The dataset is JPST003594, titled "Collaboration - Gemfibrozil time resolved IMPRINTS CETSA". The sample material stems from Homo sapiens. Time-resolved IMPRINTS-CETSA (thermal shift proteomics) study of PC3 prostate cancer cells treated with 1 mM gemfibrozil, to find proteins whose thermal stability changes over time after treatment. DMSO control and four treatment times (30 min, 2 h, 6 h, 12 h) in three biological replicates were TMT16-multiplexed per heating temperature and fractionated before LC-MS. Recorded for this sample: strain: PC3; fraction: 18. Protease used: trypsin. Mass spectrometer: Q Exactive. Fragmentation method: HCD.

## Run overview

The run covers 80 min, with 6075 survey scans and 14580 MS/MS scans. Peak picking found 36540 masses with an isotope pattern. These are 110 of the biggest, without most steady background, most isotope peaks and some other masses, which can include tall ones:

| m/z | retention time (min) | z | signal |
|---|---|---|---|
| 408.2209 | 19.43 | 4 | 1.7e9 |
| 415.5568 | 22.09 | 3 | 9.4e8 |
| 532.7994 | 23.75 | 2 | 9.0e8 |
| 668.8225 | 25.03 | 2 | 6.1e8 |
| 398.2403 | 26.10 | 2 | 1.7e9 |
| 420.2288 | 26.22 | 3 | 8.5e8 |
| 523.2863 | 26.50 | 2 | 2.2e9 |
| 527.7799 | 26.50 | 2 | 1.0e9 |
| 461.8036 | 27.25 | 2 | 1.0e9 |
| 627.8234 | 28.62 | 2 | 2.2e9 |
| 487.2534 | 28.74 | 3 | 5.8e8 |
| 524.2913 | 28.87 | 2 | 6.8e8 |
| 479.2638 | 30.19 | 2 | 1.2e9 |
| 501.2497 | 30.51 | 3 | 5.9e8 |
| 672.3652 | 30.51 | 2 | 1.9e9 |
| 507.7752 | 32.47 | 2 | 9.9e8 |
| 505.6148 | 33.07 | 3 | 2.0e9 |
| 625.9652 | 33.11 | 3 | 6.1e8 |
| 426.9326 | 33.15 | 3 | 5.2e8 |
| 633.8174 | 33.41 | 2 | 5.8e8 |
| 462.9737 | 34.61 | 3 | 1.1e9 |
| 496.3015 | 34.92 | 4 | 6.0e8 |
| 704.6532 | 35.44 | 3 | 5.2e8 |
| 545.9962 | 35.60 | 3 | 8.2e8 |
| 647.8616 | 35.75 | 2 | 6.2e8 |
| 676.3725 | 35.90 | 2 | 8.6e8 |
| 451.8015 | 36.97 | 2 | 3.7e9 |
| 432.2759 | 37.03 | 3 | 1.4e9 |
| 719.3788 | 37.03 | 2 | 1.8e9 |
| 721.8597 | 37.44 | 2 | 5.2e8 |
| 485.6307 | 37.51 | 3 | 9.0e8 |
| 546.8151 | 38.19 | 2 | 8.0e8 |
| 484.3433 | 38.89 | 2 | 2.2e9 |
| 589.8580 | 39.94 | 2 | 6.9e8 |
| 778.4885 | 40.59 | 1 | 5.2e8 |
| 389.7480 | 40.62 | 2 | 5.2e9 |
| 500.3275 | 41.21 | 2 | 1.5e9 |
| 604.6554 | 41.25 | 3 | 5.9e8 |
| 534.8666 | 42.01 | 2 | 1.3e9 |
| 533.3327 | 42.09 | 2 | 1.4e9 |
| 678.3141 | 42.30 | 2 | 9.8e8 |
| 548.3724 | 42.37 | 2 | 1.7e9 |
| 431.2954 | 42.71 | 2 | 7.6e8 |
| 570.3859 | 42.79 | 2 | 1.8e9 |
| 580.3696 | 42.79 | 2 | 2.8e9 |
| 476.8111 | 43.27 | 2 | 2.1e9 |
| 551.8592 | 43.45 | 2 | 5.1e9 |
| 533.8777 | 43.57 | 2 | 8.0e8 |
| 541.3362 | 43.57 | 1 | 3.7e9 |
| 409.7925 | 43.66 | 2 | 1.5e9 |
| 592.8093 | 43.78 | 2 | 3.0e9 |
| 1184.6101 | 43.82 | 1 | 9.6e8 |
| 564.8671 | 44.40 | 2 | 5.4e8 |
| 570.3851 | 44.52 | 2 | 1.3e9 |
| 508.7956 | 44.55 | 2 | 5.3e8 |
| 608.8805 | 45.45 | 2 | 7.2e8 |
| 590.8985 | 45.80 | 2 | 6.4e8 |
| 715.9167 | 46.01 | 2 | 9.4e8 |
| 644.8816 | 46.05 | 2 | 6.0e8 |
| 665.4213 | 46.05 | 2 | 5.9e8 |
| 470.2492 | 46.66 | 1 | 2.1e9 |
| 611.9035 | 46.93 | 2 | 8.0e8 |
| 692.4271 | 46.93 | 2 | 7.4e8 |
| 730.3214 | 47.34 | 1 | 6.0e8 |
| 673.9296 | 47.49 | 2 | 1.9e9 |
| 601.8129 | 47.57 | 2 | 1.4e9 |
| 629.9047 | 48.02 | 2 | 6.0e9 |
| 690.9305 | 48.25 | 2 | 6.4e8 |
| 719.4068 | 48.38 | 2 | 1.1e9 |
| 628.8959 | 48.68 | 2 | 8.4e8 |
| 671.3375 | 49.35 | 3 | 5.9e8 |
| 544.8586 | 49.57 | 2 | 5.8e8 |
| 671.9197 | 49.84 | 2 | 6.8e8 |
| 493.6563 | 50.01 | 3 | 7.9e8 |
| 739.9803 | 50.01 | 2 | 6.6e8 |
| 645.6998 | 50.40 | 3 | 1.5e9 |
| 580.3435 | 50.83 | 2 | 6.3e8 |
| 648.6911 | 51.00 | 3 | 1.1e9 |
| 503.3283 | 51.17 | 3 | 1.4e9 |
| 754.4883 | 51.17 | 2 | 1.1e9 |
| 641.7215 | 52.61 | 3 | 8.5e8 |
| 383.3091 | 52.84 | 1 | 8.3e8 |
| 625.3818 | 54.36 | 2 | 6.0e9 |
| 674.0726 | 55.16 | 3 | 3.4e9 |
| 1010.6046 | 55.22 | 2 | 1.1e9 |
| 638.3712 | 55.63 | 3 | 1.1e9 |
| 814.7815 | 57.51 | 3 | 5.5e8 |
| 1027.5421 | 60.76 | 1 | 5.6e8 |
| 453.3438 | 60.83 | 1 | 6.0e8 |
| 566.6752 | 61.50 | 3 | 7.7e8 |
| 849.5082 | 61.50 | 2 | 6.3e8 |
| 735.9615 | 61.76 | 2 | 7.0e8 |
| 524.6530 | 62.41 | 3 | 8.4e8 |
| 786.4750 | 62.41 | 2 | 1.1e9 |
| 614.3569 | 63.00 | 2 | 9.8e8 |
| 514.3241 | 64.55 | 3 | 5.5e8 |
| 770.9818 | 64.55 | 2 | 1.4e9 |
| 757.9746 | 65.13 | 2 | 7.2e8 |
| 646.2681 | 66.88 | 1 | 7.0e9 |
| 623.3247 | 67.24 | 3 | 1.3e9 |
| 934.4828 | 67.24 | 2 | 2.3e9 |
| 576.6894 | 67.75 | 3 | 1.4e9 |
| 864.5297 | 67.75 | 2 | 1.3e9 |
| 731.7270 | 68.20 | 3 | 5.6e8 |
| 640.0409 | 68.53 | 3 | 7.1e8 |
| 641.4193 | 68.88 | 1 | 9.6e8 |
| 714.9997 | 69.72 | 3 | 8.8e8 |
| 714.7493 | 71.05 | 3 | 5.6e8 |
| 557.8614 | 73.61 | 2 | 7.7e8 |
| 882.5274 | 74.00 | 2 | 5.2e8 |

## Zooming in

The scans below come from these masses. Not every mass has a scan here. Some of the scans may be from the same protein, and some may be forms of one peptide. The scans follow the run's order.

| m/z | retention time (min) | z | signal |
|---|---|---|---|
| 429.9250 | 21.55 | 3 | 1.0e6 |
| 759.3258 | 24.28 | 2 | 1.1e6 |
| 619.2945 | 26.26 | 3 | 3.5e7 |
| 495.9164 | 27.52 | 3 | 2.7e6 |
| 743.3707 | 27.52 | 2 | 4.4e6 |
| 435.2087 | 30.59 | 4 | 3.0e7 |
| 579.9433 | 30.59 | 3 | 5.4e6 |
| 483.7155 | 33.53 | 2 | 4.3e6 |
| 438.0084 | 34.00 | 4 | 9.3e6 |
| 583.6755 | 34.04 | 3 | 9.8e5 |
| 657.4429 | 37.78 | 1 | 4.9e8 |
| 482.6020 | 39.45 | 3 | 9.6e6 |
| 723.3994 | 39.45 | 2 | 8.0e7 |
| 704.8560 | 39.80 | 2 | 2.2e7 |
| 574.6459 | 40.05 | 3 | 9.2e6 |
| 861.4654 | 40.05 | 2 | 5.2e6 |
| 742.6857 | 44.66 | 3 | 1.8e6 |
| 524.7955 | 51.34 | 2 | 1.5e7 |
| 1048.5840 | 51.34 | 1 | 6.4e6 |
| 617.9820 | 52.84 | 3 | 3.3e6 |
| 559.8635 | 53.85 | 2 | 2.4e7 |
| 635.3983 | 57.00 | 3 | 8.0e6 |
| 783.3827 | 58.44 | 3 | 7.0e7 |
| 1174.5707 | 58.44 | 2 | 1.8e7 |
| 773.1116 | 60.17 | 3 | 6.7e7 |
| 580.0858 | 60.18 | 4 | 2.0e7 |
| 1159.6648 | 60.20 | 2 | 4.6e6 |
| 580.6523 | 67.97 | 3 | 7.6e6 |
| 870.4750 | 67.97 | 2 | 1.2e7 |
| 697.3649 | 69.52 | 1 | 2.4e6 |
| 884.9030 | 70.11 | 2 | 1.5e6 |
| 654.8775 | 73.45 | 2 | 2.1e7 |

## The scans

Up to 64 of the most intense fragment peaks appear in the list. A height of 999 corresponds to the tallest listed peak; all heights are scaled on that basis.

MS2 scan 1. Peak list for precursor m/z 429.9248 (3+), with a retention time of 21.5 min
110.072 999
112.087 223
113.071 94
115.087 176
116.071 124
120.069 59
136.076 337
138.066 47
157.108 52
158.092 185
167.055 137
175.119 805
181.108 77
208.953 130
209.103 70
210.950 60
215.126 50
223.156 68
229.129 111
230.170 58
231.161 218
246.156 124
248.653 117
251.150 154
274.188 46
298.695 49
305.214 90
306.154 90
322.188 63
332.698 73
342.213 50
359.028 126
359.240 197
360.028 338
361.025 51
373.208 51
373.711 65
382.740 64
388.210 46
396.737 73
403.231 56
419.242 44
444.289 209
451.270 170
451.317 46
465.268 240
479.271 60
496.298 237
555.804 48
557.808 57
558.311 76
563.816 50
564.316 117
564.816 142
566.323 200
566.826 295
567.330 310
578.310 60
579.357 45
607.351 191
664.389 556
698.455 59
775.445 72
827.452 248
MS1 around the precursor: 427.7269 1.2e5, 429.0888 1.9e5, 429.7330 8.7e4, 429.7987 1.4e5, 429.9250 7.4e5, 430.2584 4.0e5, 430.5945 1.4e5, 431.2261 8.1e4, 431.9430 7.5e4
What each peak is:
* 175.119 = y(1) +R
* 246.156 = y(2) +A
* 359.240 = y(3) +L
* 496.298 = y(4) +H
* 248.653 = y(4) 2+
* 664.389 = y(6) +PA
* 332.698 = y(6) 2+
* 827.452 = y(7) +Y
* 231.161 = b(1) 2+ +(tmtpro)-R
* 396.737 = b(4) 2+ +YPA
* 465.268 = b(5) 2+ +H
* 157.108 = y(1)-H2O
* 158.092 = y(1)-NH3
* 229.129 = y(2)-NH3
* 342.213 = y(3)-NH3
* 479.271 = y(4)-NH3
* 607.351 = b(2)-NH3
* 775.445 = b(4)-NH3
* 181.108 = internal-AH-CO
* 209.103 = internal-AH
* 223.156 = internal-HL-CO
* 251.150 = internal-HL
* 306.154 = internal-PAH
* 322.188 = internal-AHL
* 419.242 = internal-PAHL
* 110.072 = immonium H
* 112.087 = immonium R-NH3
* 136.076 = immonium Y
* 305.214 = cleaved tag
Call: (tmtpro)-RYPAHLAR
Match probability: 99%
Next best: none

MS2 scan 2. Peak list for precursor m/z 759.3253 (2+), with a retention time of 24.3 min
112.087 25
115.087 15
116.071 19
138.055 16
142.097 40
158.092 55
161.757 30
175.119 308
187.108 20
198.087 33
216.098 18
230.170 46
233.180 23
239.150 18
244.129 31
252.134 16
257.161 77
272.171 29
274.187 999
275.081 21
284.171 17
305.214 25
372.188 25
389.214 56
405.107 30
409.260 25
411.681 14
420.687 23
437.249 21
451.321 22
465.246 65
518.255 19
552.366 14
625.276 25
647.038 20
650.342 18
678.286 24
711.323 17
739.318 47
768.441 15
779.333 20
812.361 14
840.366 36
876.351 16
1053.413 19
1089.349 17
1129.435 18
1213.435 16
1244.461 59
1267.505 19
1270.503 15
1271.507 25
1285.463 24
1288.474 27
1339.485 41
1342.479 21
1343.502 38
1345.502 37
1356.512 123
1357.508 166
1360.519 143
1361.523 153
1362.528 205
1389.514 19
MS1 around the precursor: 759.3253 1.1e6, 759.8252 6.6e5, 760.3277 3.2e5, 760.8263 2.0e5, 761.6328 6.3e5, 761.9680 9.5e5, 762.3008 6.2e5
What each peak is:
* 175.119 = y(1) +R
* 274.187 = y(2) +V
* 389.214 = y(3) +D
* 518.255 = y(4) +E
* 678.286 = y(5) +C(cam)
* 779.333 = y(6) +T
* 1053.413 = y(8) +C(cam)N
* 465.246 = b(1) +(tmtpro)-C(cam)
* 625.276 = b(2) +C(cam)
* 739.318 = b(3) +N
* 840.366 = b(4) +T
* 1129.435 = b(6) +C(cam)E
* 1244.461 = b(7) +D
* 158.092 = y(1)-NH3
* 257.161 = y(2)-NH3
* 372.188 = y(3)-NH3
* 876.351 = y(7)-NH3
* 437.249 = a(1)
* 711.323 = a(3)
* 198.087 = internal-NT-H2O
* 216.098 = internal-NT
* 275.081 = internal-C(cam)N
* 405.107 = internal-C(cam)ED
* 112.087 = immonium R-NH3
* 305.214 = cleaved tag
Call: (tmtpro)-C(cam)C(cam)NTC(cam)EDVR
Match probability: 99%
Next best: none

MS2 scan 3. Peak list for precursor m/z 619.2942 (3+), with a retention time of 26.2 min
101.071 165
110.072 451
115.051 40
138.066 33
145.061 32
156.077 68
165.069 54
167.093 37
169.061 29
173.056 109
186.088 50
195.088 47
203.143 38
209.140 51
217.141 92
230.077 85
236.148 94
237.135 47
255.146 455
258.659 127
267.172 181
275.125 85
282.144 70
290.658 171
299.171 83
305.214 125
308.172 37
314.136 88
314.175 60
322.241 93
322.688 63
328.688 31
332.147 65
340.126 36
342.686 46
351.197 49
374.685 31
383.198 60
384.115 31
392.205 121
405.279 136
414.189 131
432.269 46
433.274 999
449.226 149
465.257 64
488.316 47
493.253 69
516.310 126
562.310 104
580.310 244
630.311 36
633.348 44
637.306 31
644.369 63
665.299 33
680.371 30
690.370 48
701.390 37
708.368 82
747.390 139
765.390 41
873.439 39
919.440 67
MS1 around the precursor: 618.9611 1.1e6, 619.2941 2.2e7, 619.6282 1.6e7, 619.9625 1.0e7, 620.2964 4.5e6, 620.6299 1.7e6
What each peak is:
* 255.146 = y(2) +HV
* 392.205 = y(3) +H
* 449.226 = y(4) +G
* 562.310 = y(5) +L
* 633.348 = y(6) +A
* 690.370 = y(7) +G
* 747.390 = y(8) +G
* 919.440 = y(10) +GD
* 433.274 = b(1) +(tmtpro)-Q
* 580.310 = b(2) +M(ox)
* 708.368 = b(3) +Q
* 765.390 = b(4) +G
* 237.135 = y(2)-H2O
* 516.310 = b(2)-CH4SO
* 644.369 = b(3)-CH4SO
* 701.390 = b(4)-CH4SO
* 873.439 = b(6)-CH4SO
* 405.279 = a(1)
* 680.371 = a(3)
* 115.051 = internal-GG
* 145.061 = internal-GD-CO
* 167.093 = internal-GH-CO
* 173.056 = internal-GD
* 186.088 = internal-QG
* 195.088 = internal-GH
* 230.077 = internal-GGD
* 275.125 = internal-HH
* 299.171 = internal-GGAL
* 308.172 = internal-LGH
* 332.147 = internal-GHH
* 101.071 = immonium Q
* 110.072 = immonium H
* 305.214 = cleaved tag
Call: (tmtpro)-QM(ox)QGGDGDGGALGHHV
Match probability: 99%
Next best: none

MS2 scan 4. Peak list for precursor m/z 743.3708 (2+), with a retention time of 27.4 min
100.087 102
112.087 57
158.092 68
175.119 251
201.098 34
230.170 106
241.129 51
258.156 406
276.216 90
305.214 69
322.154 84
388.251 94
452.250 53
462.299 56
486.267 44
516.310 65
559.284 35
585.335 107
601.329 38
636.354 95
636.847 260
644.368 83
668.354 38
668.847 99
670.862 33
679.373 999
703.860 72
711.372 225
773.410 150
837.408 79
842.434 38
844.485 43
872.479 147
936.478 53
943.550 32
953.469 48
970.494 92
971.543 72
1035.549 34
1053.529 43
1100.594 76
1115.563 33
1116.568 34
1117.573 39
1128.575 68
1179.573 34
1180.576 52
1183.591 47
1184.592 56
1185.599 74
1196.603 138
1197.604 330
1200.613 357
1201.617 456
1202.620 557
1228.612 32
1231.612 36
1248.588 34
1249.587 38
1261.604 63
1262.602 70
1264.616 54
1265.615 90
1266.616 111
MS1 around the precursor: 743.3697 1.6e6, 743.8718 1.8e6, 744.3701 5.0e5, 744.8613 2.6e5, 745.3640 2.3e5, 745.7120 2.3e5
What each peak is:
* 175.119 = y(1) +R
* 322.154 = y(2) +M(ox)
* 452.250 = b(1) +(tmtpro)-M(ox)
* 837.408 = b(4) +QQE
* 936.478 = b(5) +V
* 1035.549 = b(6) +V
* 158.092 = y(1)-NH3
* 258.156 = y(2)-CH4SO
* 486.267 = y(4)-CH4SO
* 585.335 = y(5)-CH4SO
* 842.434 = y(7)-CH4SO
* 970.494 = y(8)-CH4SO
* 516.310 = b(2)-CH4SO
* 644.368 = b(3)-CH4SO
* 773.410 = b(4)-CH4SO
* 872.479 = b(5)-CH4SO
* 971.543 = b(6)-CH4SO
* 1100.594 = b(7)-CH4SO
* 711.372 = prec-CH4SO 2+
* 112.087 = immonium R-NH3
* 305.214 = cleaved tag
Call: (tmtpro)-M(ox)QQEVVEM(ox)R
Match probability: 90%
Next best: none

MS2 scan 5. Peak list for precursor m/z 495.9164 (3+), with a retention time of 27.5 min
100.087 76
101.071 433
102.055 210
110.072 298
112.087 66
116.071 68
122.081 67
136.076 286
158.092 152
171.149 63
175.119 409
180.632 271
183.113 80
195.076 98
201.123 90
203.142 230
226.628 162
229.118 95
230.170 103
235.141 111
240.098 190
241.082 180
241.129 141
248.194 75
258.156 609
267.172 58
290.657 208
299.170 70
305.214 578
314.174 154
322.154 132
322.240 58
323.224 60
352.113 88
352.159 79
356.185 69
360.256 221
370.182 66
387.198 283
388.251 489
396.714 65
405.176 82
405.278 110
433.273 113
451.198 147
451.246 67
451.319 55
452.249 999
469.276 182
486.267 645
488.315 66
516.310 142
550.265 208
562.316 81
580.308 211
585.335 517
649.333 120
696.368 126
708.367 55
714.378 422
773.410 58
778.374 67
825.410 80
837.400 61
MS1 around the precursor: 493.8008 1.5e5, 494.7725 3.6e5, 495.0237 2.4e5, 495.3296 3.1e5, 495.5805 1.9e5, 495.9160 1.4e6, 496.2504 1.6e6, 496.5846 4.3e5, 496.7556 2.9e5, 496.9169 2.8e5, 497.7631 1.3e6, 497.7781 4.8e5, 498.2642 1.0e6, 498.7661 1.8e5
The same neutral mass as scan 4, at another charge and at about the same time. The peaks in common include scan 4's b(1), y(1) and y(2).
What each peak is:
* 175.119 = y(1) +R
* 322.154 = y(2) +M(ox)
* 451.198 = y(3) +E
* 550.265 = y(4) +V
* 649.333 = y(5) +V
* 778.374 = y(6) +E
* 452.249 = b(1) +(tmtpro)-M(ox)
* 580.308 = b(2) +Q
* 708.367 = b(3) +Q
* 158.092 = y(1)-NH3
* 258.156 = y(2)-CH4SO
* 387.198 = y(3)-CH4SO
* 486.267 = y(4)-CH4SO
* 585.335 = y(5)-CH4SO
* 714.378 = y(6)-CH4SO
* 516.310 = b(2)-CH4SO
* 773.410 = b(4)-CH4SO
* 101.071 = immonium Q
* 102.055 = immonium E
* 112.087 = immonium R-NH3
* 305.214 = cleaved tag
Call: (tmtpro)-M(ox)QQEVVEM(ox)R
Match probability: 99%
Next best: none

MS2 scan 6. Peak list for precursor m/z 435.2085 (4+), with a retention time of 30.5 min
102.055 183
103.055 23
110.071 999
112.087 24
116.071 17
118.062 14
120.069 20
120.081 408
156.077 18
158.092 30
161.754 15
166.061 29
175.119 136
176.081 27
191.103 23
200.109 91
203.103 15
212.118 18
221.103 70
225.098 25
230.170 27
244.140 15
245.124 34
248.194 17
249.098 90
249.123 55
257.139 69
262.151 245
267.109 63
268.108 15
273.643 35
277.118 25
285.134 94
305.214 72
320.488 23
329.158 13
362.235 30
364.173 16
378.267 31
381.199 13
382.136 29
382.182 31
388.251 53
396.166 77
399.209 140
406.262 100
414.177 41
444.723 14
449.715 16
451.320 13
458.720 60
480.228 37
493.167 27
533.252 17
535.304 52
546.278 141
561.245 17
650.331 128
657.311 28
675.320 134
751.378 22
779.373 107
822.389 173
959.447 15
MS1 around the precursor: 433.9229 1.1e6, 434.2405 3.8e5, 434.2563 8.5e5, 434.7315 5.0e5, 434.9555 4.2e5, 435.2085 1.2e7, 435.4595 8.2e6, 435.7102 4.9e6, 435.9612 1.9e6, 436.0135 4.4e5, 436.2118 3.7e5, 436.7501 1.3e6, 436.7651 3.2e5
What each peak is:
* 175.119 = y(1) +R
* 262.151 = y(2) +S
* 399.209 = y(3) +H
* 200.109 = y(3) 2+
* 546.278 = y(4) +F
* 273.643 = y(4) 2+
* 675.320 = y(5) +E
* 822.389 = y(6) +F
* 959.447 = y(7) +H
* 480.228 = y(7) 2+
* 320.488 = y(7) 3+
* 406.262 = b(1) +(tmtpro)-T
* 535.304 = b(2) +E
* 650.331 = b(3) +D
* 779.373 = b(4) +E
* 458.720 = b(5) 2+ +H
* 158.092 = y(1)-NH3
* 244.140 = y(2)-H2O
* 245.124 = y(2)-NH3
* 381.199 = y(3)-H2O
* 382.182 = y(3)-NH3
* 191.103 = y(3)-H2O 2+
* 657.311 = y(5)-H2O
* 329.158 = y(5)-H2O 2+
* 449.715 = b(5)-H2O 2+
* 378.267 = a(1)
* 751.378 = a(4)
* 225.098 = internal-HS
* 249.098 = internal-EH-H2O
* 249.123 = internal-FE-CO
* 257.139 = internal-HF-CO
* 267.109 = internal-EH
* 277.118 = internal-FE
* 285.134 = internal-HF
* 382.136 = internal-DEH
* 396.166 = internal-EHF-H2O
* 414.177 = internal-EHF
* 561.245 = internal-HFEF
* 102.055 = immonium E
* 110.071 = immonium H
* 112.087 = immonium R-NH3
* 120.081 = immonium F
* 305.214 = cleaved tag
Call: (tmtpro)-TEDEHFEFHSR
Match probability: 99%
Next best: none

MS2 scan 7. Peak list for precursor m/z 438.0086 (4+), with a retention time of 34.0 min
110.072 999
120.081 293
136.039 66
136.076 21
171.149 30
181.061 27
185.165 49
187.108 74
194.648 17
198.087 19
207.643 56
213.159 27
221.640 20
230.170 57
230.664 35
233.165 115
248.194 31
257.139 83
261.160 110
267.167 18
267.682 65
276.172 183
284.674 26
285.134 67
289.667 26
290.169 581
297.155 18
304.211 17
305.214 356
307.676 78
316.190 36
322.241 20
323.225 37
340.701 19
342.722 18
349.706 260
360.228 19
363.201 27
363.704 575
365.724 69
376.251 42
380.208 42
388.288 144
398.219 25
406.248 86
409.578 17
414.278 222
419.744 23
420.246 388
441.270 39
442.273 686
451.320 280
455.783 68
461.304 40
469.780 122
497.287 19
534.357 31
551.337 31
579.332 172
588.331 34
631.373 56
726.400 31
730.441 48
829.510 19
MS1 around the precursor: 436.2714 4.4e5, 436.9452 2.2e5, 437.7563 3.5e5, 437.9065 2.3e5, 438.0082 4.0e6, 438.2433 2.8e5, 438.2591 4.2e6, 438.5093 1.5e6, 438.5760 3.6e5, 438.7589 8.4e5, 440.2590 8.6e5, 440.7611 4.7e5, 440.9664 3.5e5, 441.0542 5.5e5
What each peak is:
* 451.320 = y(1) +K(tmtpro)
* 442.273 = b(1) +(tmtpro)-H
* 221.640 = b(1) 2+
* 579.332 = b(2) +H
* 290.169 = b(2) 2+
* 726.400 = b(3) +F
* 363.704 = b(3) 2+
* 420.246 = b(4) 2+ +L
* 469.780 = b(5) 2+ +V
* 534.357 = y(2)-CH4SO
* 414.278 = a(1)
* 551.337 = a(2)
* 185.165 = internal-LV-CO
* 213.159 = internal-LV
* 233.165 = internal-FL-CO
* 257.139 = internal-HF-CO
* 261.160 = internal-FL
* 285.134 = internal-HF
* 360.228 = internal-FLV
* 398.219 = internal-HFL
* 497.287 = internal-HFLV
* 110.072 = immonium H
* 120.081 = immonium F
* 305.214 = cleaved tag
Call: (tmtpro)-HHFLVVNM(ox)K(tmtpro)
Match probability: 98%
Next best: none

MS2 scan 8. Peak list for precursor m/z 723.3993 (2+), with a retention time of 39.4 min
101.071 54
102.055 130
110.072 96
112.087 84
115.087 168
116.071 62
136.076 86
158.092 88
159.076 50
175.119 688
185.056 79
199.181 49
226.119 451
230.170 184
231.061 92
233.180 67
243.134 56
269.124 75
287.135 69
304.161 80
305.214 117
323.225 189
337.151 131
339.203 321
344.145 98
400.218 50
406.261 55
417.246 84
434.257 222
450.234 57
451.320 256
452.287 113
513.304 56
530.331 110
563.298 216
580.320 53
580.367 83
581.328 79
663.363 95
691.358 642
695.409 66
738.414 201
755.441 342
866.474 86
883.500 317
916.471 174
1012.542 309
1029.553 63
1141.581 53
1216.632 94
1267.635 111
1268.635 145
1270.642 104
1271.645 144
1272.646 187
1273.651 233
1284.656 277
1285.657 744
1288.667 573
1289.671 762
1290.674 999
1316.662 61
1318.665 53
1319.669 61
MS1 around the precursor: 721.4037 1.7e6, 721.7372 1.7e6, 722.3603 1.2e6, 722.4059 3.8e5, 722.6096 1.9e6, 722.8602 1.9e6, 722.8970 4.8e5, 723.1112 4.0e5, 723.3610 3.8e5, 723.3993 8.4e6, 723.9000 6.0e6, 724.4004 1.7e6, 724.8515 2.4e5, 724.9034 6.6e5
What each peak is:
* 175.119 = y(1) +R
* 304.161 = y(2) +E
* 417.246 = y(3) +L
* 530.331 = y(4) +L
* 755.441 = y(6) +PQ
* 883.500 = y(7) +Q
* 1012.542 = y(8) +E
* 434.257 = b(1) +(tmtpro)-E
* 563.298 = b(2) +E
* 691.358 = b(3) +Q
* 916.471 = b(5) +PQ
* 1029.553 = b(6) +L
* 158.092 = y(1)-NH3
* 287.135 = y(2)-NH3
* 400.218 = y(3)-NH3
* 513.304 = y(4)-NH3
* 738.414 = y(6)-NH3
* 866.474 = y(7)-NH3
* 406.261 = a(1)
* 663.363 = a(3)
* 339.203 = internal-PQL
* 452.287 = internal-PQLL
* 581.328 = internal-PQLLE
* 101.071 = immonium Q
* 102.055 = immonium E
* 112.087 = immonium R-NH3
* 305.214 = cleaved tag
Call: (tmtpro)-EEQPQLLER
Match probability: 99%
Next best: none

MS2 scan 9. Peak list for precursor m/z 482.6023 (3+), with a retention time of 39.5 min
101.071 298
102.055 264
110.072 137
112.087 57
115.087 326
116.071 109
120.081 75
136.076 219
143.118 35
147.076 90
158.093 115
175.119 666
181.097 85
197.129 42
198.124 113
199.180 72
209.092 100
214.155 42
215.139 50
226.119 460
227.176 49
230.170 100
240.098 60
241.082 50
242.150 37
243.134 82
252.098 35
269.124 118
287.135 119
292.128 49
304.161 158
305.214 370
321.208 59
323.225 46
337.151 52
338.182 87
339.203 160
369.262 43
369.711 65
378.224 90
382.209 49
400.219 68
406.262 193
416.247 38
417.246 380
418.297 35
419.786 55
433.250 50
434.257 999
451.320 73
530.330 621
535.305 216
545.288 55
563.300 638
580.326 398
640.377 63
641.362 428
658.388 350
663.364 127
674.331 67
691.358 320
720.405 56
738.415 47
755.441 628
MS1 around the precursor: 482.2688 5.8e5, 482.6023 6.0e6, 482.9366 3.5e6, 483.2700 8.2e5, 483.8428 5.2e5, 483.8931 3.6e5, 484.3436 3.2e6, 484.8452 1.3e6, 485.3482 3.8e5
Same neutral mass as scan 8, in a different charge state and at about the same time. Recurring here: that scan's b(1), b(2), b(3), y(1), y(2), y(3), y(4) and y(6).
What each peak is:
* 175.119 = y(1) +R
* 304.161 = y(2) +E
* 417.246 = y(3) +L
* 530.330 = y(4) +L
* 658.388 = y(5) +Q
* 755.441 = y(6) +P
* 378.224 = y(6) 2+
* 434.257 = b(1) +(tmtpro)-E
* 563.300 = b(2) +E
* 691.358 = b(3) +Q
* 158.093 = y(1)-NH3
* 287.135 = y(2)-NH3
* 400.219 = y(3)-NH3
* 640.377 = y(5)-H2O
* 641.362 = y(5)-NH3
* 738.415 = y(6)-NH3
* 369.711 = y(6)-NH3 2+
* 433.250 = y(7)-H2O 2+
* 545.288 = b(2)-H2O
* 674.331 = b(3)-NH3
* 406.262 = a(1)
* 535.305 = a(2)
* 663.364 = a(3)
* 198.124 = internal-QP-CO
* 199.180 = internal-LL-CO
* 214.155 = internal-QL-CO
* 215.139 = internal-LE-CO
* 226.119 = internal-QP
* 227.176 = internal-LL
* 242.150 = internal-QL
* 243.134 = internal-LE
* 339.203 = internal-PQL
* 101.071 = immonium Q
* 102.055 = immonium E
* 112.087 = immonium R-NH3
* 305.214 = cleaved tag
Call: (tmtpro)-EEQPQLLER
Match probability: 99%
Next best: none

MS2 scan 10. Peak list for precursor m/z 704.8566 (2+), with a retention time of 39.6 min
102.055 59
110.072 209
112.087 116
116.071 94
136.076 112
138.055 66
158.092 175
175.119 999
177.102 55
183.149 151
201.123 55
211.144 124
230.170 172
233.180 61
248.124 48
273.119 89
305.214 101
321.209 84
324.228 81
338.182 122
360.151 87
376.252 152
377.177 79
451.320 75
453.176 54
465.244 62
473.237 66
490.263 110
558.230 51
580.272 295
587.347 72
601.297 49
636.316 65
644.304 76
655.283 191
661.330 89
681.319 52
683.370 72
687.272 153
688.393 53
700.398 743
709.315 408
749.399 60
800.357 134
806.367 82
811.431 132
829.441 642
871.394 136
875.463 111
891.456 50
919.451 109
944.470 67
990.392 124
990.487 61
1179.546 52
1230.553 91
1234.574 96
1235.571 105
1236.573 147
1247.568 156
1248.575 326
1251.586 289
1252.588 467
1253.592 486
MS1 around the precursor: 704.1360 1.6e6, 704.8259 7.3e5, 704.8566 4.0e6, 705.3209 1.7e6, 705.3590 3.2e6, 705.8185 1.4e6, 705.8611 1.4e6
What each peak is:
* 175.119 = y(1) +R
* 377.177 = y(3) +SN(deam)
* 490.263 = y(4) +L
* 700.398 = y(6) +PI
* 829.441 = y(7) +E
* 944.470 = y(8) +D
* 465.244 = b(1) +(tmtpro)-C(cam)
* 580.272 = b(2) +D
* 709.315 = b(3) +E
* 806.367 = b(4) +P
* 919.451 = b(5) +I
* 158.092 = y(1)-NH3
* 273.119 = y(2)-NH3
* 360.151 = y(3)-NH3
* 473.237 = y(4)-NH3
* 683.370 = y(6)-NH3
* 811.431 = y(7)-H2O
* 681.319 = a(3)
* 891.456 = a(5)
* 183.149 = internal-PI-CO
* 201.123 = internal-LS
* 211.144 = internal-PI
* 324.228 = internal-PIL
* 102.055 = immonium E
* 112.087 = immonium R-NH3
* 305.214 = cleaved tag
Call: (tmtpro)-C(cam)DEPILSN(deam)R
Match probability: 99%
Next best: none

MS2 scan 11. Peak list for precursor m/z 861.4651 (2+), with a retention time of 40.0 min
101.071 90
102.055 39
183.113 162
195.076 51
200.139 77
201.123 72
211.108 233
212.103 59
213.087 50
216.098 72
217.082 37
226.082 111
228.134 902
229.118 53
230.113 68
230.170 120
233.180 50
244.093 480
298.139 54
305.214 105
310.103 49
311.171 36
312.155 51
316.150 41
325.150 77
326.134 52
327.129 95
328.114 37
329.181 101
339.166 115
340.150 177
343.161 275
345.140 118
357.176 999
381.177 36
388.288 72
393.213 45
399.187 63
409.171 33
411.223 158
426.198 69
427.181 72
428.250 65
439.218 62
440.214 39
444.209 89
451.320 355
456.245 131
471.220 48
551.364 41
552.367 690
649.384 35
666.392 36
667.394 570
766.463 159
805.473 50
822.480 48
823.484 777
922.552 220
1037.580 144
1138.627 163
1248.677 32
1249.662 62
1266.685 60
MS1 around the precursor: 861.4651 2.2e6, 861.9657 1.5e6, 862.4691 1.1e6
What each peak is:
* 451.320 = y(1) +K(tmtpro)
* 552.367 = y(2) +T
* 667.394 = y(3) +D
* 766.463 = y(4) +V
* 823.484 = y(5) +G
* 922.552 = y(6) +V
* 1037.580 = y(7) +D
* 1138.627 = y(8) +T
* 1266.685 = y(9) +Q
* 228.134 = b(2) +IN
* 357.176 = b(3) +E
* 456.245 = b(4) +V
* 649.384 = y(3)-H2O
* 805.473 = y(5)-H2O
* 1248.677 = y(9)-H2O
* 1249.662 = y(9)-NH3
* 211.108 = b(2)-NH3
* 339.166 = b(3)-H2O
* 340.150 = b(3)-NH3
* 439.218 = b(4)-NH3
* 200.139 = a(2)
* 329.181 = a(3)
* 428.250 = a(4)
* 201.123 = internal-EV-CO
* 212.103 = internal-QT-H2O
* 216.098 = internal-NE-CO
* 217.082 = internal-TD
* 226.082 = internal-NE-H2O
* 229.118 = internal-EV
* 230.113 = internal-QT
* 244.093 = internal-NE
* 298.139 = internal-TDV-H2O
* 316.150 = internal-TDV
* 325.150 = internal-NEV-H2O
* 327.129 = internal-QTD-H2O
* 343.161 = internal-NEV
* 345.140 = internal-QTD
* 444.209 = internal-VQTD
* 471.220 = internal-NEVQ
* 101.071 = immonium Q
* 102.055 = immonium E
* 305.214 = cleaved tag
Call: INEVQTDVGVDTK(tmtpro)
Match probability: 99%
Next best: none

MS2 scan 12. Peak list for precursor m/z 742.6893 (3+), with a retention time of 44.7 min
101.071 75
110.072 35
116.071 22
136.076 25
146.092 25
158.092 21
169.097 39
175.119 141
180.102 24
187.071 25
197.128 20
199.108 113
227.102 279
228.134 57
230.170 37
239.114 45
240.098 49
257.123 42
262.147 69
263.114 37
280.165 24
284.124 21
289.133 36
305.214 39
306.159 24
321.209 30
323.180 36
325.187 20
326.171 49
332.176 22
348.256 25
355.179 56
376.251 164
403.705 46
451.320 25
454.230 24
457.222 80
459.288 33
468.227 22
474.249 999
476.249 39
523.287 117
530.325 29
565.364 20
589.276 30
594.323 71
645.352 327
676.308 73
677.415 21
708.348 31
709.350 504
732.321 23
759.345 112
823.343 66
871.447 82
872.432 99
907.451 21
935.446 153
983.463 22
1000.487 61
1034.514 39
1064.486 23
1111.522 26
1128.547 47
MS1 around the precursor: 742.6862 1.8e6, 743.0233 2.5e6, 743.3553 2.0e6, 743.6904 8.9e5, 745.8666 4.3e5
What each peak is:
* 175.119 = y(1) +R
* 306.159 = y(2) +M
* 474.249 = y(4) +PA
* 589.276 = y(5) +D
* 676.308 = y(6) +S
* 823.343 = y(7) +M(ox)
* 1064.486 = y(9) +QI
* 376.251 = b(1) +(tmtpro)-A
* 523.287 = b(2) +M(ox)
* 594.323 = b(3) +A
* 709.350 = b(4) +D
* 935.446 = b(6) +PE
* 1034.514 = b(7) +V
* 158.092 = y(1)-NH3
* 289.133 = y(2)-NH3
* 457.222 = y(4)-NH3
* 759.345 = y(7)-CH4SO
* 872.432 = y(8)-CH4SO
* 1000.487 = y(9)-CH4SO
* 1128.547 = y(10)-CH4SO
* 459.288 = b(2)-CH4SO
* 530.325 = b(3)-CH4SO
* 645.352 = b(4)-CH4SO
* 871.447 = b(6)-CH4SO
* 348.256 = a(1)
* 907.451 = a(6)
* 169.097 = internal-PA
* 187.071 = internal-AD
* 199.108 = internal-PE-CO
* 227.102 = internal-PE
* 228.134 = internal-VQ
* 257.123 = internal-QQ
* 284.124 = internal-ADP
* 326.171 = internal-PEV
* 454.230 = internal-PEVQ
* 101.071 = immonium Q
* 305.214 = cleaved tag
Call: (tmtpro)-AM(ox)ADPEVQQIM(ox)SDPAMR
Match probability: 99%
Next best: none

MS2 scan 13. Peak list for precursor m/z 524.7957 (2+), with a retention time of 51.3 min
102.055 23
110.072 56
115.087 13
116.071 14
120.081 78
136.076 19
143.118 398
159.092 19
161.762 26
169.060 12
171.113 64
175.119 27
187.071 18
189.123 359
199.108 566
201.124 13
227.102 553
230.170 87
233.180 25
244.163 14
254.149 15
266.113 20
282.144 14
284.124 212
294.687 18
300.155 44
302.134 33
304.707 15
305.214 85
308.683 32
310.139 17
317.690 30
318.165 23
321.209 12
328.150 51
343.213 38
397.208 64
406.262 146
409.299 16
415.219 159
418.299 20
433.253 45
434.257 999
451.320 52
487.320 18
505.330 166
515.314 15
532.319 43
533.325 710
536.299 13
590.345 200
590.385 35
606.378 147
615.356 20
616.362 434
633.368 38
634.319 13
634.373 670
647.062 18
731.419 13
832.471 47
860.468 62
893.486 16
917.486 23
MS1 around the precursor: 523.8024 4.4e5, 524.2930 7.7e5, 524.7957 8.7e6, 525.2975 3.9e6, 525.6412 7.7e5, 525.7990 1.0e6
What each peak is:
* 189.123 = y(2) +GL
* 318.165 = y(3) +E
* 415.219 = y(4) +P
* 434.257 = b(1) +(tmtpro)-E
* 533.325 = b(2) +V
* 634.373 = b(3) +T
* 731.419 = b(4) +P
* 860.468 = b(5) +E
* 917.486 = b(6) +G
* 171.113 = y(2)-H2O
* 300.155 = y(3)-H2O
* 397.208 = y(4)-H2O
* 515.314 = b(2)-H2O
* 616.362 = b(3)-H2O
* 406.262 = a(1)
* 505.330 = a(2)
* 606.378 = a(3)
* 832.471 = a(5)
* 169.060 = internal-EG-H2O
* 187.071 = internal-EG
* 199.108 = internal-TP
* 201.124 = internal-VT
* 227.102 = internal-PE
* 266.113 = internal-PEG-H2O
* 284.124 = internal-PEG
* 310.139 = internal-TPE-H2O
* 328.150 = internal-TPE
* 102.055 = immonium E
* 305.214 = cleaved tag
Call: (tmtpro)-EVTPEGL
Match probability: 99%
Next best: none

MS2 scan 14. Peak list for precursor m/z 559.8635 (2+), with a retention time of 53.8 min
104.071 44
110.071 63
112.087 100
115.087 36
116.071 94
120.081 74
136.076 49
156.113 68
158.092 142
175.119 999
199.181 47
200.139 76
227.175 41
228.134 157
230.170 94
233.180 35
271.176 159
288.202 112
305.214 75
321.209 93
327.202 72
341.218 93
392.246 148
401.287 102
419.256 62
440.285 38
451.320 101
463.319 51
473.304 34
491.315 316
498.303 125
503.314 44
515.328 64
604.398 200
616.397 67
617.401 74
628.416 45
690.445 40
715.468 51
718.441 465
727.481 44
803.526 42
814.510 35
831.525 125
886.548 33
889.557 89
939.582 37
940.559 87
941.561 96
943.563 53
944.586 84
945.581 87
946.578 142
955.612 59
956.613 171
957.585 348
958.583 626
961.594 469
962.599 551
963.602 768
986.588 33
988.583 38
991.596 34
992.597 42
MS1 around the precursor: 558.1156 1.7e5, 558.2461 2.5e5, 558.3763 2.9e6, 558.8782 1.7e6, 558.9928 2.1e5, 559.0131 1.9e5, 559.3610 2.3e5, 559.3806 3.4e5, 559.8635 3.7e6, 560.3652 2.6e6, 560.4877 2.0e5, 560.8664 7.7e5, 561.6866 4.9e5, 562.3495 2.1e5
What each peak is:
* 175.119 = y(1) +R
* 288.202 = y(2) +L
* 401.287 = y(3) +L
* 515.328 = y(4) +N
* 628.416 = y(5) +I
* 727.481 = y(6) +V
* 392.246 = b(1) +(tmtpro)-S
* 491.315 = b(2) +V
* 604.398 = b(3) +I
* 718.441 = b(4) +N
* 831.525 = b(5) +L
* 158.092 = y(1)-NH3
* 271.176 = y(2)-NH3
* 498.303 = y(4)-NH3
* 473.304 = b(2)-H2O
* 463.319 = a(2)
* 690.445 = a(4)
* 803.526 = a(5)
* 327.202 = internal-VIN
* 341.218 = internal-INL
* 440.285 = internal-VINL
* 112.087 = immonium R-NH3
* 305.214 = cleaved tag
Call: (tmtpro)-SVINLLR
Match probability: 99%
Next best: none

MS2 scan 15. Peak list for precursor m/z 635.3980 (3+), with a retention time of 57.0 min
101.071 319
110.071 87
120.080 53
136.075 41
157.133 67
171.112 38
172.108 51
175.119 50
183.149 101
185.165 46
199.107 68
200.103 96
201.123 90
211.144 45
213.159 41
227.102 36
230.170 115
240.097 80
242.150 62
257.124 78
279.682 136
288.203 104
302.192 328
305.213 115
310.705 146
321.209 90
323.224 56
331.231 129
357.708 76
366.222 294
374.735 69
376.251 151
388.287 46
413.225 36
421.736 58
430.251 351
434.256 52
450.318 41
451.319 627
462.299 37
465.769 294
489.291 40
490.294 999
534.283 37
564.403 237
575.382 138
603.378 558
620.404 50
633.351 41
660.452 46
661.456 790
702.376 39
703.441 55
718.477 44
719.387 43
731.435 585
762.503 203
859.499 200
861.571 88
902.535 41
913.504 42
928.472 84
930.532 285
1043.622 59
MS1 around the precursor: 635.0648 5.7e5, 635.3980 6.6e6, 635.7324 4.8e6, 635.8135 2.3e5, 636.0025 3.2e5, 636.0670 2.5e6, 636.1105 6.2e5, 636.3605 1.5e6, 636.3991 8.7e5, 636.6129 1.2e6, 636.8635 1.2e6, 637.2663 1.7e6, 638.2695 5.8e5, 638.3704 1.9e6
What each peak is:
* 451.319 = y(1) +K(tmtpro)
* 564.403 = y(2) +L
* 661.456 = y(3) +P
* 331.231 = y(3) 2+
* 762.503 = y(4) +T
* 861.571 = y(5) +V
* 376.251 = b(1) +(tmtpro)-A
* 490.294 = b(2) +N
* 603.378 = b(3) +L
* 731.435 = b(4) +Q
* 859.499 = b(5) +Q
* 930.532 = b(6) +A
* 1043.622 = b(7) +I
* 913.504 = b(6)-NH3
* 462.299 = a(2)
* 575.382 = a(3)
* 703.441 = a(4)
* 902.535 = a(6)
* 171.112 = internal-TP-CO
* 172.108 = internal-QA-CO
* 183.149 = internal-PL-CO
* 185.165 = internal-IV-CO
* 199.107 = internal-TP
* 200.103 = internal-QA
* 201.123 = internal-VT
* 211.144 = internal-PL
* 213.159 = internal-IV
* 242.150 = internal-LQ
* 257.124 = internal-QQ
* 101.071 = immonium Q
* 305.213 = cleaved tag
Call: (tmtpro)-ANLQQAIVTPLK(tmtpro)
Match probability: 99%
Next best: none

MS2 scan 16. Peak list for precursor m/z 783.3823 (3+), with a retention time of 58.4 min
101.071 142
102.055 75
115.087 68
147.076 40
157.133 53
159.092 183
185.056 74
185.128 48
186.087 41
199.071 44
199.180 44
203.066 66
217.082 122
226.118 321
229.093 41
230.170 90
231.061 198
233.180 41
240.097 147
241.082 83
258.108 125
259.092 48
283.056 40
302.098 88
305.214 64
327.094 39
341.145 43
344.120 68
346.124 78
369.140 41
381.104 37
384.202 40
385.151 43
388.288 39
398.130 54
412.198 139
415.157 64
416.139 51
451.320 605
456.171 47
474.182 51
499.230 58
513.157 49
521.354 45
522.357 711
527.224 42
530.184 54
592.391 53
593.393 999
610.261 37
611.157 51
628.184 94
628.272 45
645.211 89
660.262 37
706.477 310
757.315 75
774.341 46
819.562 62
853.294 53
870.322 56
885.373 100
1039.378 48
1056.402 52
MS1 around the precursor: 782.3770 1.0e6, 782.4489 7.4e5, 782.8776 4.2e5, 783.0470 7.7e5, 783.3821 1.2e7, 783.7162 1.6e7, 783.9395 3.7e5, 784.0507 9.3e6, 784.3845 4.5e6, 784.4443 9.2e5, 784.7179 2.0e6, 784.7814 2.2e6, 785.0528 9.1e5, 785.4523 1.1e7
What each peak is:
* 451.320 = y(1) +K(tmtpro)
* 522.357 = y(2) +A
* 593.393 = y(3) +A
* 706.477 = y(4) +I
* 819.562 = y(5) +L
* 231.061 = b(2) +DD
* 302.098 = b(3) +A
* 416.139 = b(4) +N
* 530.184 = b(5) +N
* 645.211 = b(6) +D
* 870.322 = b(8) +PQ
* 1056.402 = b(9) +W
* 398.130 = b(4)-H2O
* 513.157 = b(5)-NH3
* 628.184 = b(6)-NH3
* 853.294 = b(8)-NH3
* 1039.378 = b(9)-NH3
* 203.066 = a(2)
* 157.133 = internal-IA-CO
* 185.128 = internal-IA
* 186.087 = internal-AN
* 199.071 = internal-SE-H2O
* 217.082 = internal-SE
* 226.118 = internal-PQ
* 229.093 = internal-NN
* 240.097 = internal-EQ-H2O
* 241.082 = internal-EE-H2O
* 258.108 = internal-EQ
* 259.092 = internal-EE
* 341.145 = internal-DPQ
* 344.120 = internal-NND
* 346.124 = internal-SEE
* 412.198 = internal-PQW
* 415.157 = internal-DANN
* 474.182 = internal-SEEQ
* 499.230 = internal-PQWS
* 527.224 = internal-DPQW
* 628.272 = internal-PQWSE
* 757.315 = internal-PQWSEE
* 101.071 = immonium Q
* 102.055 = immonium E
* 159.092 = immonium W
* 305.214 = cleaved tag
Call: DDANNDPQWSEEQLIAAK(tmtpro)
Match probability: 99%
Next best: none

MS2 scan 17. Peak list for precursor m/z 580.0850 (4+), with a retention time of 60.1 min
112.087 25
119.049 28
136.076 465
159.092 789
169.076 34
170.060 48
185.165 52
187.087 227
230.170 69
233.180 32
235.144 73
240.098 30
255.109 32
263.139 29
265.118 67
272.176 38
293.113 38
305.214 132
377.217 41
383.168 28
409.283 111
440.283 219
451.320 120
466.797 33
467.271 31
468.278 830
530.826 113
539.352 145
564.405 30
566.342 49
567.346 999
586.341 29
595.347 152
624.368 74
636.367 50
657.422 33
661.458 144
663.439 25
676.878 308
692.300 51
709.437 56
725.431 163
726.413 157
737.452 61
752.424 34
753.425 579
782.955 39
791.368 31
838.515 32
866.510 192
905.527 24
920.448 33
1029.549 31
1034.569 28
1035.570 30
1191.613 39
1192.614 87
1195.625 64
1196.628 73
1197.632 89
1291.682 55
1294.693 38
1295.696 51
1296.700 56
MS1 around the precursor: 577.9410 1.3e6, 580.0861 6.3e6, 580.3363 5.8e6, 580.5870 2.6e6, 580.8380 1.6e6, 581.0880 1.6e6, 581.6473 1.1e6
What each peak is:
* 451.320 = y(1) +K(tmtpro)
* 564.405 = y(2) +L
* 661.458 = y(3) +P
* 409.283 = y(4) 2+ +R
* 466.797 = y(5) 2+ +D
* 530.826 = y(6) 2+ +Q
* 595.347 = y(7) 2+ +E
* 676.878 = y(8) 2+ +Y
* 726.413 = y(9) 2+ +V
* 782.955 = y(10) 2+ +L
* 468.278 = b(1) +(tmtpro)-Y
* 567.346 = b(2) +V
* 753.425 = b(3) +W
* 866.510 = b(4) +L
* 586.341 = y(7)-H2O 2+
* 440.283 = a(1)
* 539.352 = a(2)
* 725.431 = a(3)
* 838.515 = a(4)
* 235.144 = internal-VY-CO
* 263.139 = internal-VY
* 265.118 = internal-YE-CO
* 293.113 = internal-YE
* 112.087 = immonium R-NH3
* 136.076 = immonium Y
* 159.092 = immonium W
* 305.214 = cleaved tag
Call: (tmtpro)-YVWLVYEQDRPLK(tmtpro)
Match probability: 99%
Next best: none

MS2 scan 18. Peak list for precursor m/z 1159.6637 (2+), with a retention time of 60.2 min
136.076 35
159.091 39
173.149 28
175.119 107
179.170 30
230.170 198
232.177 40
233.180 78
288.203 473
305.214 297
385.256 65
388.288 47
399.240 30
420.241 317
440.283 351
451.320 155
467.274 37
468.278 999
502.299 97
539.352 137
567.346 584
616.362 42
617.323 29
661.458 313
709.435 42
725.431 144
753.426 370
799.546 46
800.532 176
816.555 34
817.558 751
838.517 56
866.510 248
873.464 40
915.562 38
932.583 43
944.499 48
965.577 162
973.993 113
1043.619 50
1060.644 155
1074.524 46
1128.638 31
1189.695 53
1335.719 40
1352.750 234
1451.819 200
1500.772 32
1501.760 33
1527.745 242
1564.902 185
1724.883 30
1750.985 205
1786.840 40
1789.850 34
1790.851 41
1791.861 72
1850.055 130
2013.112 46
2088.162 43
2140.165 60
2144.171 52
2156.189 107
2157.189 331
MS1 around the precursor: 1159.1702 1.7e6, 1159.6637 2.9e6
What each peak is:
* 451.320 = y(1) +K(tmtpro)
* 661.458 = y(3) +PL
* 817.558 = y(4) +R
* 932.583 = y(5) +D
* 1060.644 = y(6) +Q
* 1189.695 = y(7) +E
* 1352.750 = y(8) +Y
* 1451.819 = y(9) +V
* 1564.902 = y(10) +L
* 1750.985 = y(11) +W
* 1850.055 = y(12) +V
* 468.278 = b(1) +(tmtpro)-Y
* 567.346 = b(2) +V
* 753.426 = b(3) +W
* 866.510 = b(4) +L
* 965.577 = b(5) +V
* 1128.638 = b(6) +Y
* 1500.772 = b(9) +EQD
* 799.546 = y(4)-H2O
* 800.532 = y(4)-NH3
* 915.562 = y(5)-NH3
* 1043.619 = y(6)-NH3
* 1335.719 = y(8)-NH3
* 440.283 = a(1)
* 539.352 = a(2)
* 725.431 = a(3)
* 838.517 = a(4)
* 399.240 = internal-VWL
* 136.076 = immonium Y
* 159.091 = immonium W
* 305.214 = cleaved tag
Call: (tmtpro)-YVWLVYEQDRPLK(tmtpro) isolated at M+1
Match probability: 99%
Next best: none

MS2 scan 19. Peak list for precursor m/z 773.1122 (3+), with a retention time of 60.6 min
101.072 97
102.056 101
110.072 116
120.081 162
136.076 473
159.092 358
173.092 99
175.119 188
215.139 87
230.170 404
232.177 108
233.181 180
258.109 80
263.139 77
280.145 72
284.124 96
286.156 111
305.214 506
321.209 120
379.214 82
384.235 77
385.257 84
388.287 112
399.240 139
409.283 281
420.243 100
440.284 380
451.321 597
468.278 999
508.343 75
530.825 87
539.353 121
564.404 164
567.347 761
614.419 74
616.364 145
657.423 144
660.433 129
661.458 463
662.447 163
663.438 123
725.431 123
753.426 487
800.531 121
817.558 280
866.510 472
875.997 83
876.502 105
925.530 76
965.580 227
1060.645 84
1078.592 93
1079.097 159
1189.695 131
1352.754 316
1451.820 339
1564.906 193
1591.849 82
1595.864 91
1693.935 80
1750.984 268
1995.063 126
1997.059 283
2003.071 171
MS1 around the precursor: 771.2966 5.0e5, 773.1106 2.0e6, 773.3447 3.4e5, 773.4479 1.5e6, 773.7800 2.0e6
Same neutral mass as scan 17, in a different charge state and at about the same time. Shared peaks include scan 17's b(2), b(3), b(4), y(1), y(2), y(3), y(4) 2+ and y(6) 2+.
What each peak is:
* 451.321 = y(1) +K(tmtpro)
* 564.404 = y(2) +L
* 661.458 = y(3) +P
* 817.558 = y(4) +R
* 409.283 = y(4) 2+
* 1060.645 = y(6) +QD
* 530.825 = y(6) 2+
* 1189.695 = y(7) +E
* 1352.754 = y(8) +Y
* 1451.820 = y(9) +V
* 1564.906 = y(10) +L
* 1750.984 = y(11) +W
* 875.997 = y(11) 2+
* 925.530 = y(12) 2+ +V
* 468.278 = b(1) +(tmtpro)-Y
* 567.347 = b(2) +V
* 753.426 = b(3) +W
* 866.510 = b(4) +L
* 965.580 = b(5) +V
* 800.531 = y(4)-NH3
* 440.284 = a(1)
* 539.353 = a(2)
* 725.431 = a(3)
* 258.109 = internal-EQ
* 263.139 = internal-VY
* 286.156 = internal-VW
* 399.240 = internal-VWL
* 101.072 = immonium Q
* 102.056 = immonium E
* 136.076 = immonium Y
* 159.092 = immonium W
* 305.214 = cleaved tag
* 876.502 = y(11) 2+ iso1
Call: (tmtpro)-YVWLVYEQDRPLK(tmtpro)
Match probability: 99%
Next best: none

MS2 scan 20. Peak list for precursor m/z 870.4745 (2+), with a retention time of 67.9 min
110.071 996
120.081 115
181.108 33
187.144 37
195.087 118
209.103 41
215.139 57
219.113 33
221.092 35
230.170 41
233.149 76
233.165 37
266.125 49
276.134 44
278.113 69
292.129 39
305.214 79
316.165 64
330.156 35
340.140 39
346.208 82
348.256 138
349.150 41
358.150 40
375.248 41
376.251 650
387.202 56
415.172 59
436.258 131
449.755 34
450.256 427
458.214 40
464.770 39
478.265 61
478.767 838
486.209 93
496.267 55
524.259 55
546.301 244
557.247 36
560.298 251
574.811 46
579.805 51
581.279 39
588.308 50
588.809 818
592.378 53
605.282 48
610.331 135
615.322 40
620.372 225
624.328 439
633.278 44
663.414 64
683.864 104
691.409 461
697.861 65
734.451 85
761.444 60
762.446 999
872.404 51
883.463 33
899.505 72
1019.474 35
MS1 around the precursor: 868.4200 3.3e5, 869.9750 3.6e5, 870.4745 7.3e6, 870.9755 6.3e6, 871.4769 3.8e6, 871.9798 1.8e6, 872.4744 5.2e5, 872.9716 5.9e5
What each peak is:
* 233.149 = y(2) +TL
* 376.251 = b(1) +(tmtpro)-A
* 620.372 = b(3) +PF
* 691.409 = b(4) +A
* 762.446 = b(5) +A
* 899.505 = b(6) +H
* 478.767 = b(7) 2+ +G
* 560.298 = b(8) 2+ +Y
* 588.809 = b(9) 2+ +G
* 624.328 = b(10) 2+ +A
* 697.861 = b(11) 2+ +F
* 215.139 = y(2)-H2O
* 579.805 = b(9)-H2O 2+
* 615.322 = b(10)-H2O 2+
* 348.256 = a(1)
* 592.378 = a(3)
* 663.414 = a(4)
* 734.451 = a(5)
* 181.108 = internal-AH-CO
* 195.087 = internal-HG
* 209.103 = internal-AH
* 219.113 = internal-FA
* 221.092 = internal-GY
* 266.125 = internal-AHG
* 276.134 = internal-GAF
* 278.113 = internal-GYG
* 292.129 = internal-YGA
* 316.165 = internal-PFA
* 349.150 = internal-GYGA
* 358.150 = internal-HGY
* 387.202 = internal-PFAA
* 415.172 = internal-HGYG
* 524.259 = internal-PFAAH
* 581.279 = internal-PFAAHG
* 110.071 = immonium H
* 120.081 = immonium F
* 305.214 = cleaved tag
Call: (tmtpro)-APFAAHGYGAFLTL
Match probability: 99%
Next best: none

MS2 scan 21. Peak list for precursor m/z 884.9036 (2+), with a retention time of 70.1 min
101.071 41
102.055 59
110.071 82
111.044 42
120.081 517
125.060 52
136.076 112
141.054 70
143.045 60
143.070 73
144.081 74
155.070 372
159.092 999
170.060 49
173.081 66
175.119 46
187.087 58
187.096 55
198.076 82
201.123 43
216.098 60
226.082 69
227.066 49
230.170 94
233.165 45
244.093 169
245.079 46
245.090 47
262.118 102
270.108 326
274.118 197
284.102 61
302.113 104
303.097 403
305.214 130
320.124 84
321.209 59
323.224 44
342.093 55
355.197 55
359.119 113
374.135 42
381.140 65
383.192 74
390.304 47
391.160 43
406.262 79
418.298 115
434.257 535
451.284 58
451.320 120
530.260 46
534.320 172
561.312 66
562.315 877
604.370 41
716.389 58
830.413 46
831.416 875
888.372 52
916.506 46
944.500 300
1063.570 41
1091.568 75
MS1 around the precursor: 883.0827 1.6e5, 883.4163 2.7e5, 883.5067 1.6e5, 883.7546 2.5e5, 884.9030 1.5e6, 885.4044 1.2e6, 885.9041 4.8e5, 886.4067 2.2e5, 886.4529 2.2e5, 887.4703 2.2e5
What each peak is:
* 320.124 = y(2) +WD
* 434.257 = b(1) +(tmtpro)-E
* 562.315 = b(2) +Q
* 716.389 = b(4) +PG
* 831.416 = b(5) +D
* 944.500 = b(6) +L
* 1091.568 = b(7) +F
* 302.113 = y(2)-H2O
* 406.262 = a(1)
* 534.320 = a(2)
* 916.506 = a(6)
* 1063.570 = a(7)
* 216.098 = internal-NE-CO
* 226.082 = internal-NE-H2O
* 227.066 = internal-ED-H2O
* 244.093 = internal-NE
* 245.079 = internal-ED
* 262.118 = internal-FN
* 270.108 = internal-PGD
* 359.119 = internal-NED
* 383.192 = internal-PGDL
* 391.160 = internal-FNE
* 530.260 = internal-PGDLF
* 101.071 = immonium Q
* 102.055 = immonium E
* 120.081 = immonium F
* 159.092 = immonium W
* 305.214 = cleaved tag
Call: (tmtpro)-EQPGDLFNEDWD
Match probability: 99%
Next best: none

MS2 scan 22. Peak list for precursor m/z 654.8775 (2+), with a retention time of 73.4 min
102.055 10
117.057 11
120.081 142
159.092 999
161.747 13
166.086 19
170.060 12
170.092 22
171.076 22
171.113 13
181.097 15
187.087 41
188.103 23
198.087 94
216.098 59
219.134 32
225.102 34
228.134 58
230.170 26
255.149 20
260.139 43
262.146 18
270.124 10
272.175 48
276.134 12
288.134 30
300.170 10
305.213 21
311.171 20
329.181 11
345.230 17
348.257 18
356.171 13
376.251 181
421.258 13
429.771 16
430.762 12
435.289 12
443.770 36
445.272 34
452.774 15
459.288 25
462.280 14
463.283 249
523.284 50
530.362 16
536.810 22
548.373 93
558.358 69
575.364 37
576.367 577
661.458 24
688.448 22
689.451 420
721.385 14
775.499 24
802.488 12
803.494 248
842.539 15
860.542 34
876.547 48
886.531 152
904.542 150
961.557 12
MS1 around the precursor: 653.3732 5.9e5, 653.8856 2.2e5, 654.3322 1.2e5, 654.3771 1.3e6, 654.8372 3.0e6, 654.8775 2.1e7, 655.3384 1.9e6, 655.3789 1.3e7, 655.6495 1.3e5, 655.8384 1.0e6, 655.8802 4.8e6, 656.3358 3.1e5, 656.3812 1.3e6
What each peak is:
* 219.134 = y(2) +IS
* 376.251 = b(1) +(tmtpro)-A
* 463.283 = b(2) +S
* 576.367 = b(3) +I
* 689.451 = b(4) +L
* 803.494 = b(5) +N
* 904.542 = b(6) +T
* 445.272 = b(2)-H2O
* 558.358 = b(3)-H2O
* 886.531 = b(6)-H2O
* 348.257 = a(1)
* 435.289 = a(2)
* 548.373 = a(3)
* 661.458 = a(4)
* 775.499 = a(5)
* 876.547 = a(6)
* 188.103 = internal-NT-CO
* 198.087 = internal-NT-H2O
* 216.098 = internal-NT
* 228.134 = internal-LN
* 260.139 = internal-TW-CO
* 270.124 = internal-TW-H2O
* 272.175 = internal-WI-CO
* 288.134 = internal-TW
* 300.170 = internal-WI
* 311.171 = internal-LNT-H2O
* 329.181 = internal-LNT
* 159.092 = immonium W
* 305.213 = cleaved tag
Call: (tmtpro)-ASILNTWIS
Match probability: 99%
Next best: none

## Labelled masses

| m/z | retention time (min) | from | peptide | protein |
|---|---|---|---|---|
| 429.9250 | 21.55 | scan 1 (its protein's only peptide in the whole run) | (tmtpro)-RYPAHLAR | DCTPP1 (rests on one peptide) |
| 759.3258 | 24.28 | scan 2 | (tmtpro)-C(cam)C(cam)NTC(cam)EDVR | ERGIC3 |
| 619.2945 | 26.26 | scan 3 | (tmtpro)-QM(ox)QGGDGDGGALGHHV | SEPTIN2 |
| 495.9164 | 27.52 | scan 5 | (tmtpro)-M(ox)QQEVVEM(ox)R | TPX2 |
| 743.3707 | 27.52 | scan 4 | (tmtpro)-M(ox)QQEVVEM(ox)R | TPX2 |
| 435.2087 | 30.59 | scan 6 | (tmtpro)-TEDEHFEFHSR | TPX2 |
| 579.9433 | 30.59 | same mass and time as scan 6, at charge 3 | (tmtpro)-TEDEHFEFHSR | TPX2 |
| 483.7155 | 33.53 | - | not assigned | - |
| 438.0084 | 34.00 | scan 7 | (tmtpro)-HHFLVVNM(ox)K(tmtpro) | PEBP1 |
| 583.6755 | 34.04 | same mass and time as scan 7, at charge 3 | (tmtpro)-HHFLVVNM(ox)K(tmtpro) | PEBP1 |
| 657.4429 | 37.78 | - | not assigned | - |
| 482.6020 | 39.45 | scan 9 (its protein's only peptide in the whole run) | (tmtpro)-EEQPQLLER | ERICH5 (rests on one peptide) |
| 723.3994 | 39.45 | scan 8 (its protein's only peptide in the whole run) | (tmtpro)-EEQPQLLER | ERICH5 (rests on one peptide) |
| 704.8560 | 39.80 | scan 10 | (tmtpro)-C(cam)DEPILSN(deam)R | PEBP1 |
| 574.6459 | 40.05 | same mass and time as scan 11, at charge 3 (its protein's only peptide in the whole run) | INEVQTDVGVDTK(tmtpro) | TWF1 (rests on one peptide) |
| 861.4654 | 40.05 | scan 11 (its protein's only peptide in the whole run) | INEVQTDVGVDTK(tmtpro) | TWF1 (rests on one peptide) |
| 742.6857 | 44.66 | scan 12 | (tmtpro)-AM(ox)ADPEVQQIM(ox)SDPAMR | STIP1 |
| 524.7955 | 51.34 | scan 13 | (tmtpro)-EVTPEGL | PAICS |
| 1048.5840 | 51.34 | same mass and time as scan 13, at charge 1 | (tmtpro)-EVTPEGL | PAICS |
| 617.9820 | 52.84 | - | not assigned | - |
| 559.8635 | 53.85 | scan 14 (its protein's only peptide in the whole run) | (tmtpro)-SVINLLR | RPE (or a close relative) (rests on one peptide) |
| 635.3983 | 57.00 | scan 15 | (tmtpro)-ANLQQAIVTPLK(tmtpro) | TPX2 |
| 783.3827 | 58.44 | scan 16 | DDANNDPQWSEEQLIAAK(tmtpro) | PAICS |
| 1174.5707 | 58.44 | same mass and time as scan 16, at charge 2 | DDANNDPQWSEEQLIAAK(tmtpro) | PAICS |
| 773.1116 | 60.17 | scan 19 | (tmtpro)-YVWLVYEQDRPLK(tmtpro) | PEBP1 |
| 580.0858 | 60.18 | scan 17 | (tmtpro)-YVWLVYEQDRPLK(tmtpro) | PEBP1 |
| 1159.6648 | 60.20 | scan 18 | (tmtpro)-YVWLVYEQDRPLK(tmtpro) isolated at M+1 | PEBP1 |
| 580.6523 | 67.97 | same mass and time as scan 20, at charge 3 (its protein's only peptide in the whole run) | (tmtpro)-APFAAHGYGAFLTL | PSMB2 (rests on one peptide) |
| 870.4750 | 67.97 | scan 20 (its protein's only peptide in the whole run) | (tmtpro)-APFAAHGYGAFLTL | PSMB2 (rests on one peptide) |
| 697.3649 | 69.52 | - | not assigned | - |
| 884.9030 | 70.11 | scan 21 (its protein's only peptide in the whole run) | (tmtpro)-EQPGDLFNEDWD | COPRS (rests on one peptide) |
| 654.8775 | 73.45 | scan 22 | (tmtpro)-ASILNTWIS | PAICS |

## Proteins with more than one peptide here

- Scans 4, 5, 6 and 15: 3 peptides of Targeting protein for Xklp2 (TPX2, Q9ULW0). These scans cover residues 64-75, 221-229 and 450-460 of its 747 residues.
- Scans 7, 10, 17, 18 and 19: 3 peptides of Phosphatidylethanolamine-binding protein 1 (PEBP1, P30086). These scans cover residues 85-93 and 120-141 of its 187 residues.
- Scans 13, 16 and 22: 3 peptides of Bifunctional phosphoribosylaminoimidazole carboxylase/phosphoribosylaminoimidazole succinocarboxamide synthetase (PAICS, P22234). These scans cover residues 132-149, 236-242 and 404-412 of its 425 residues.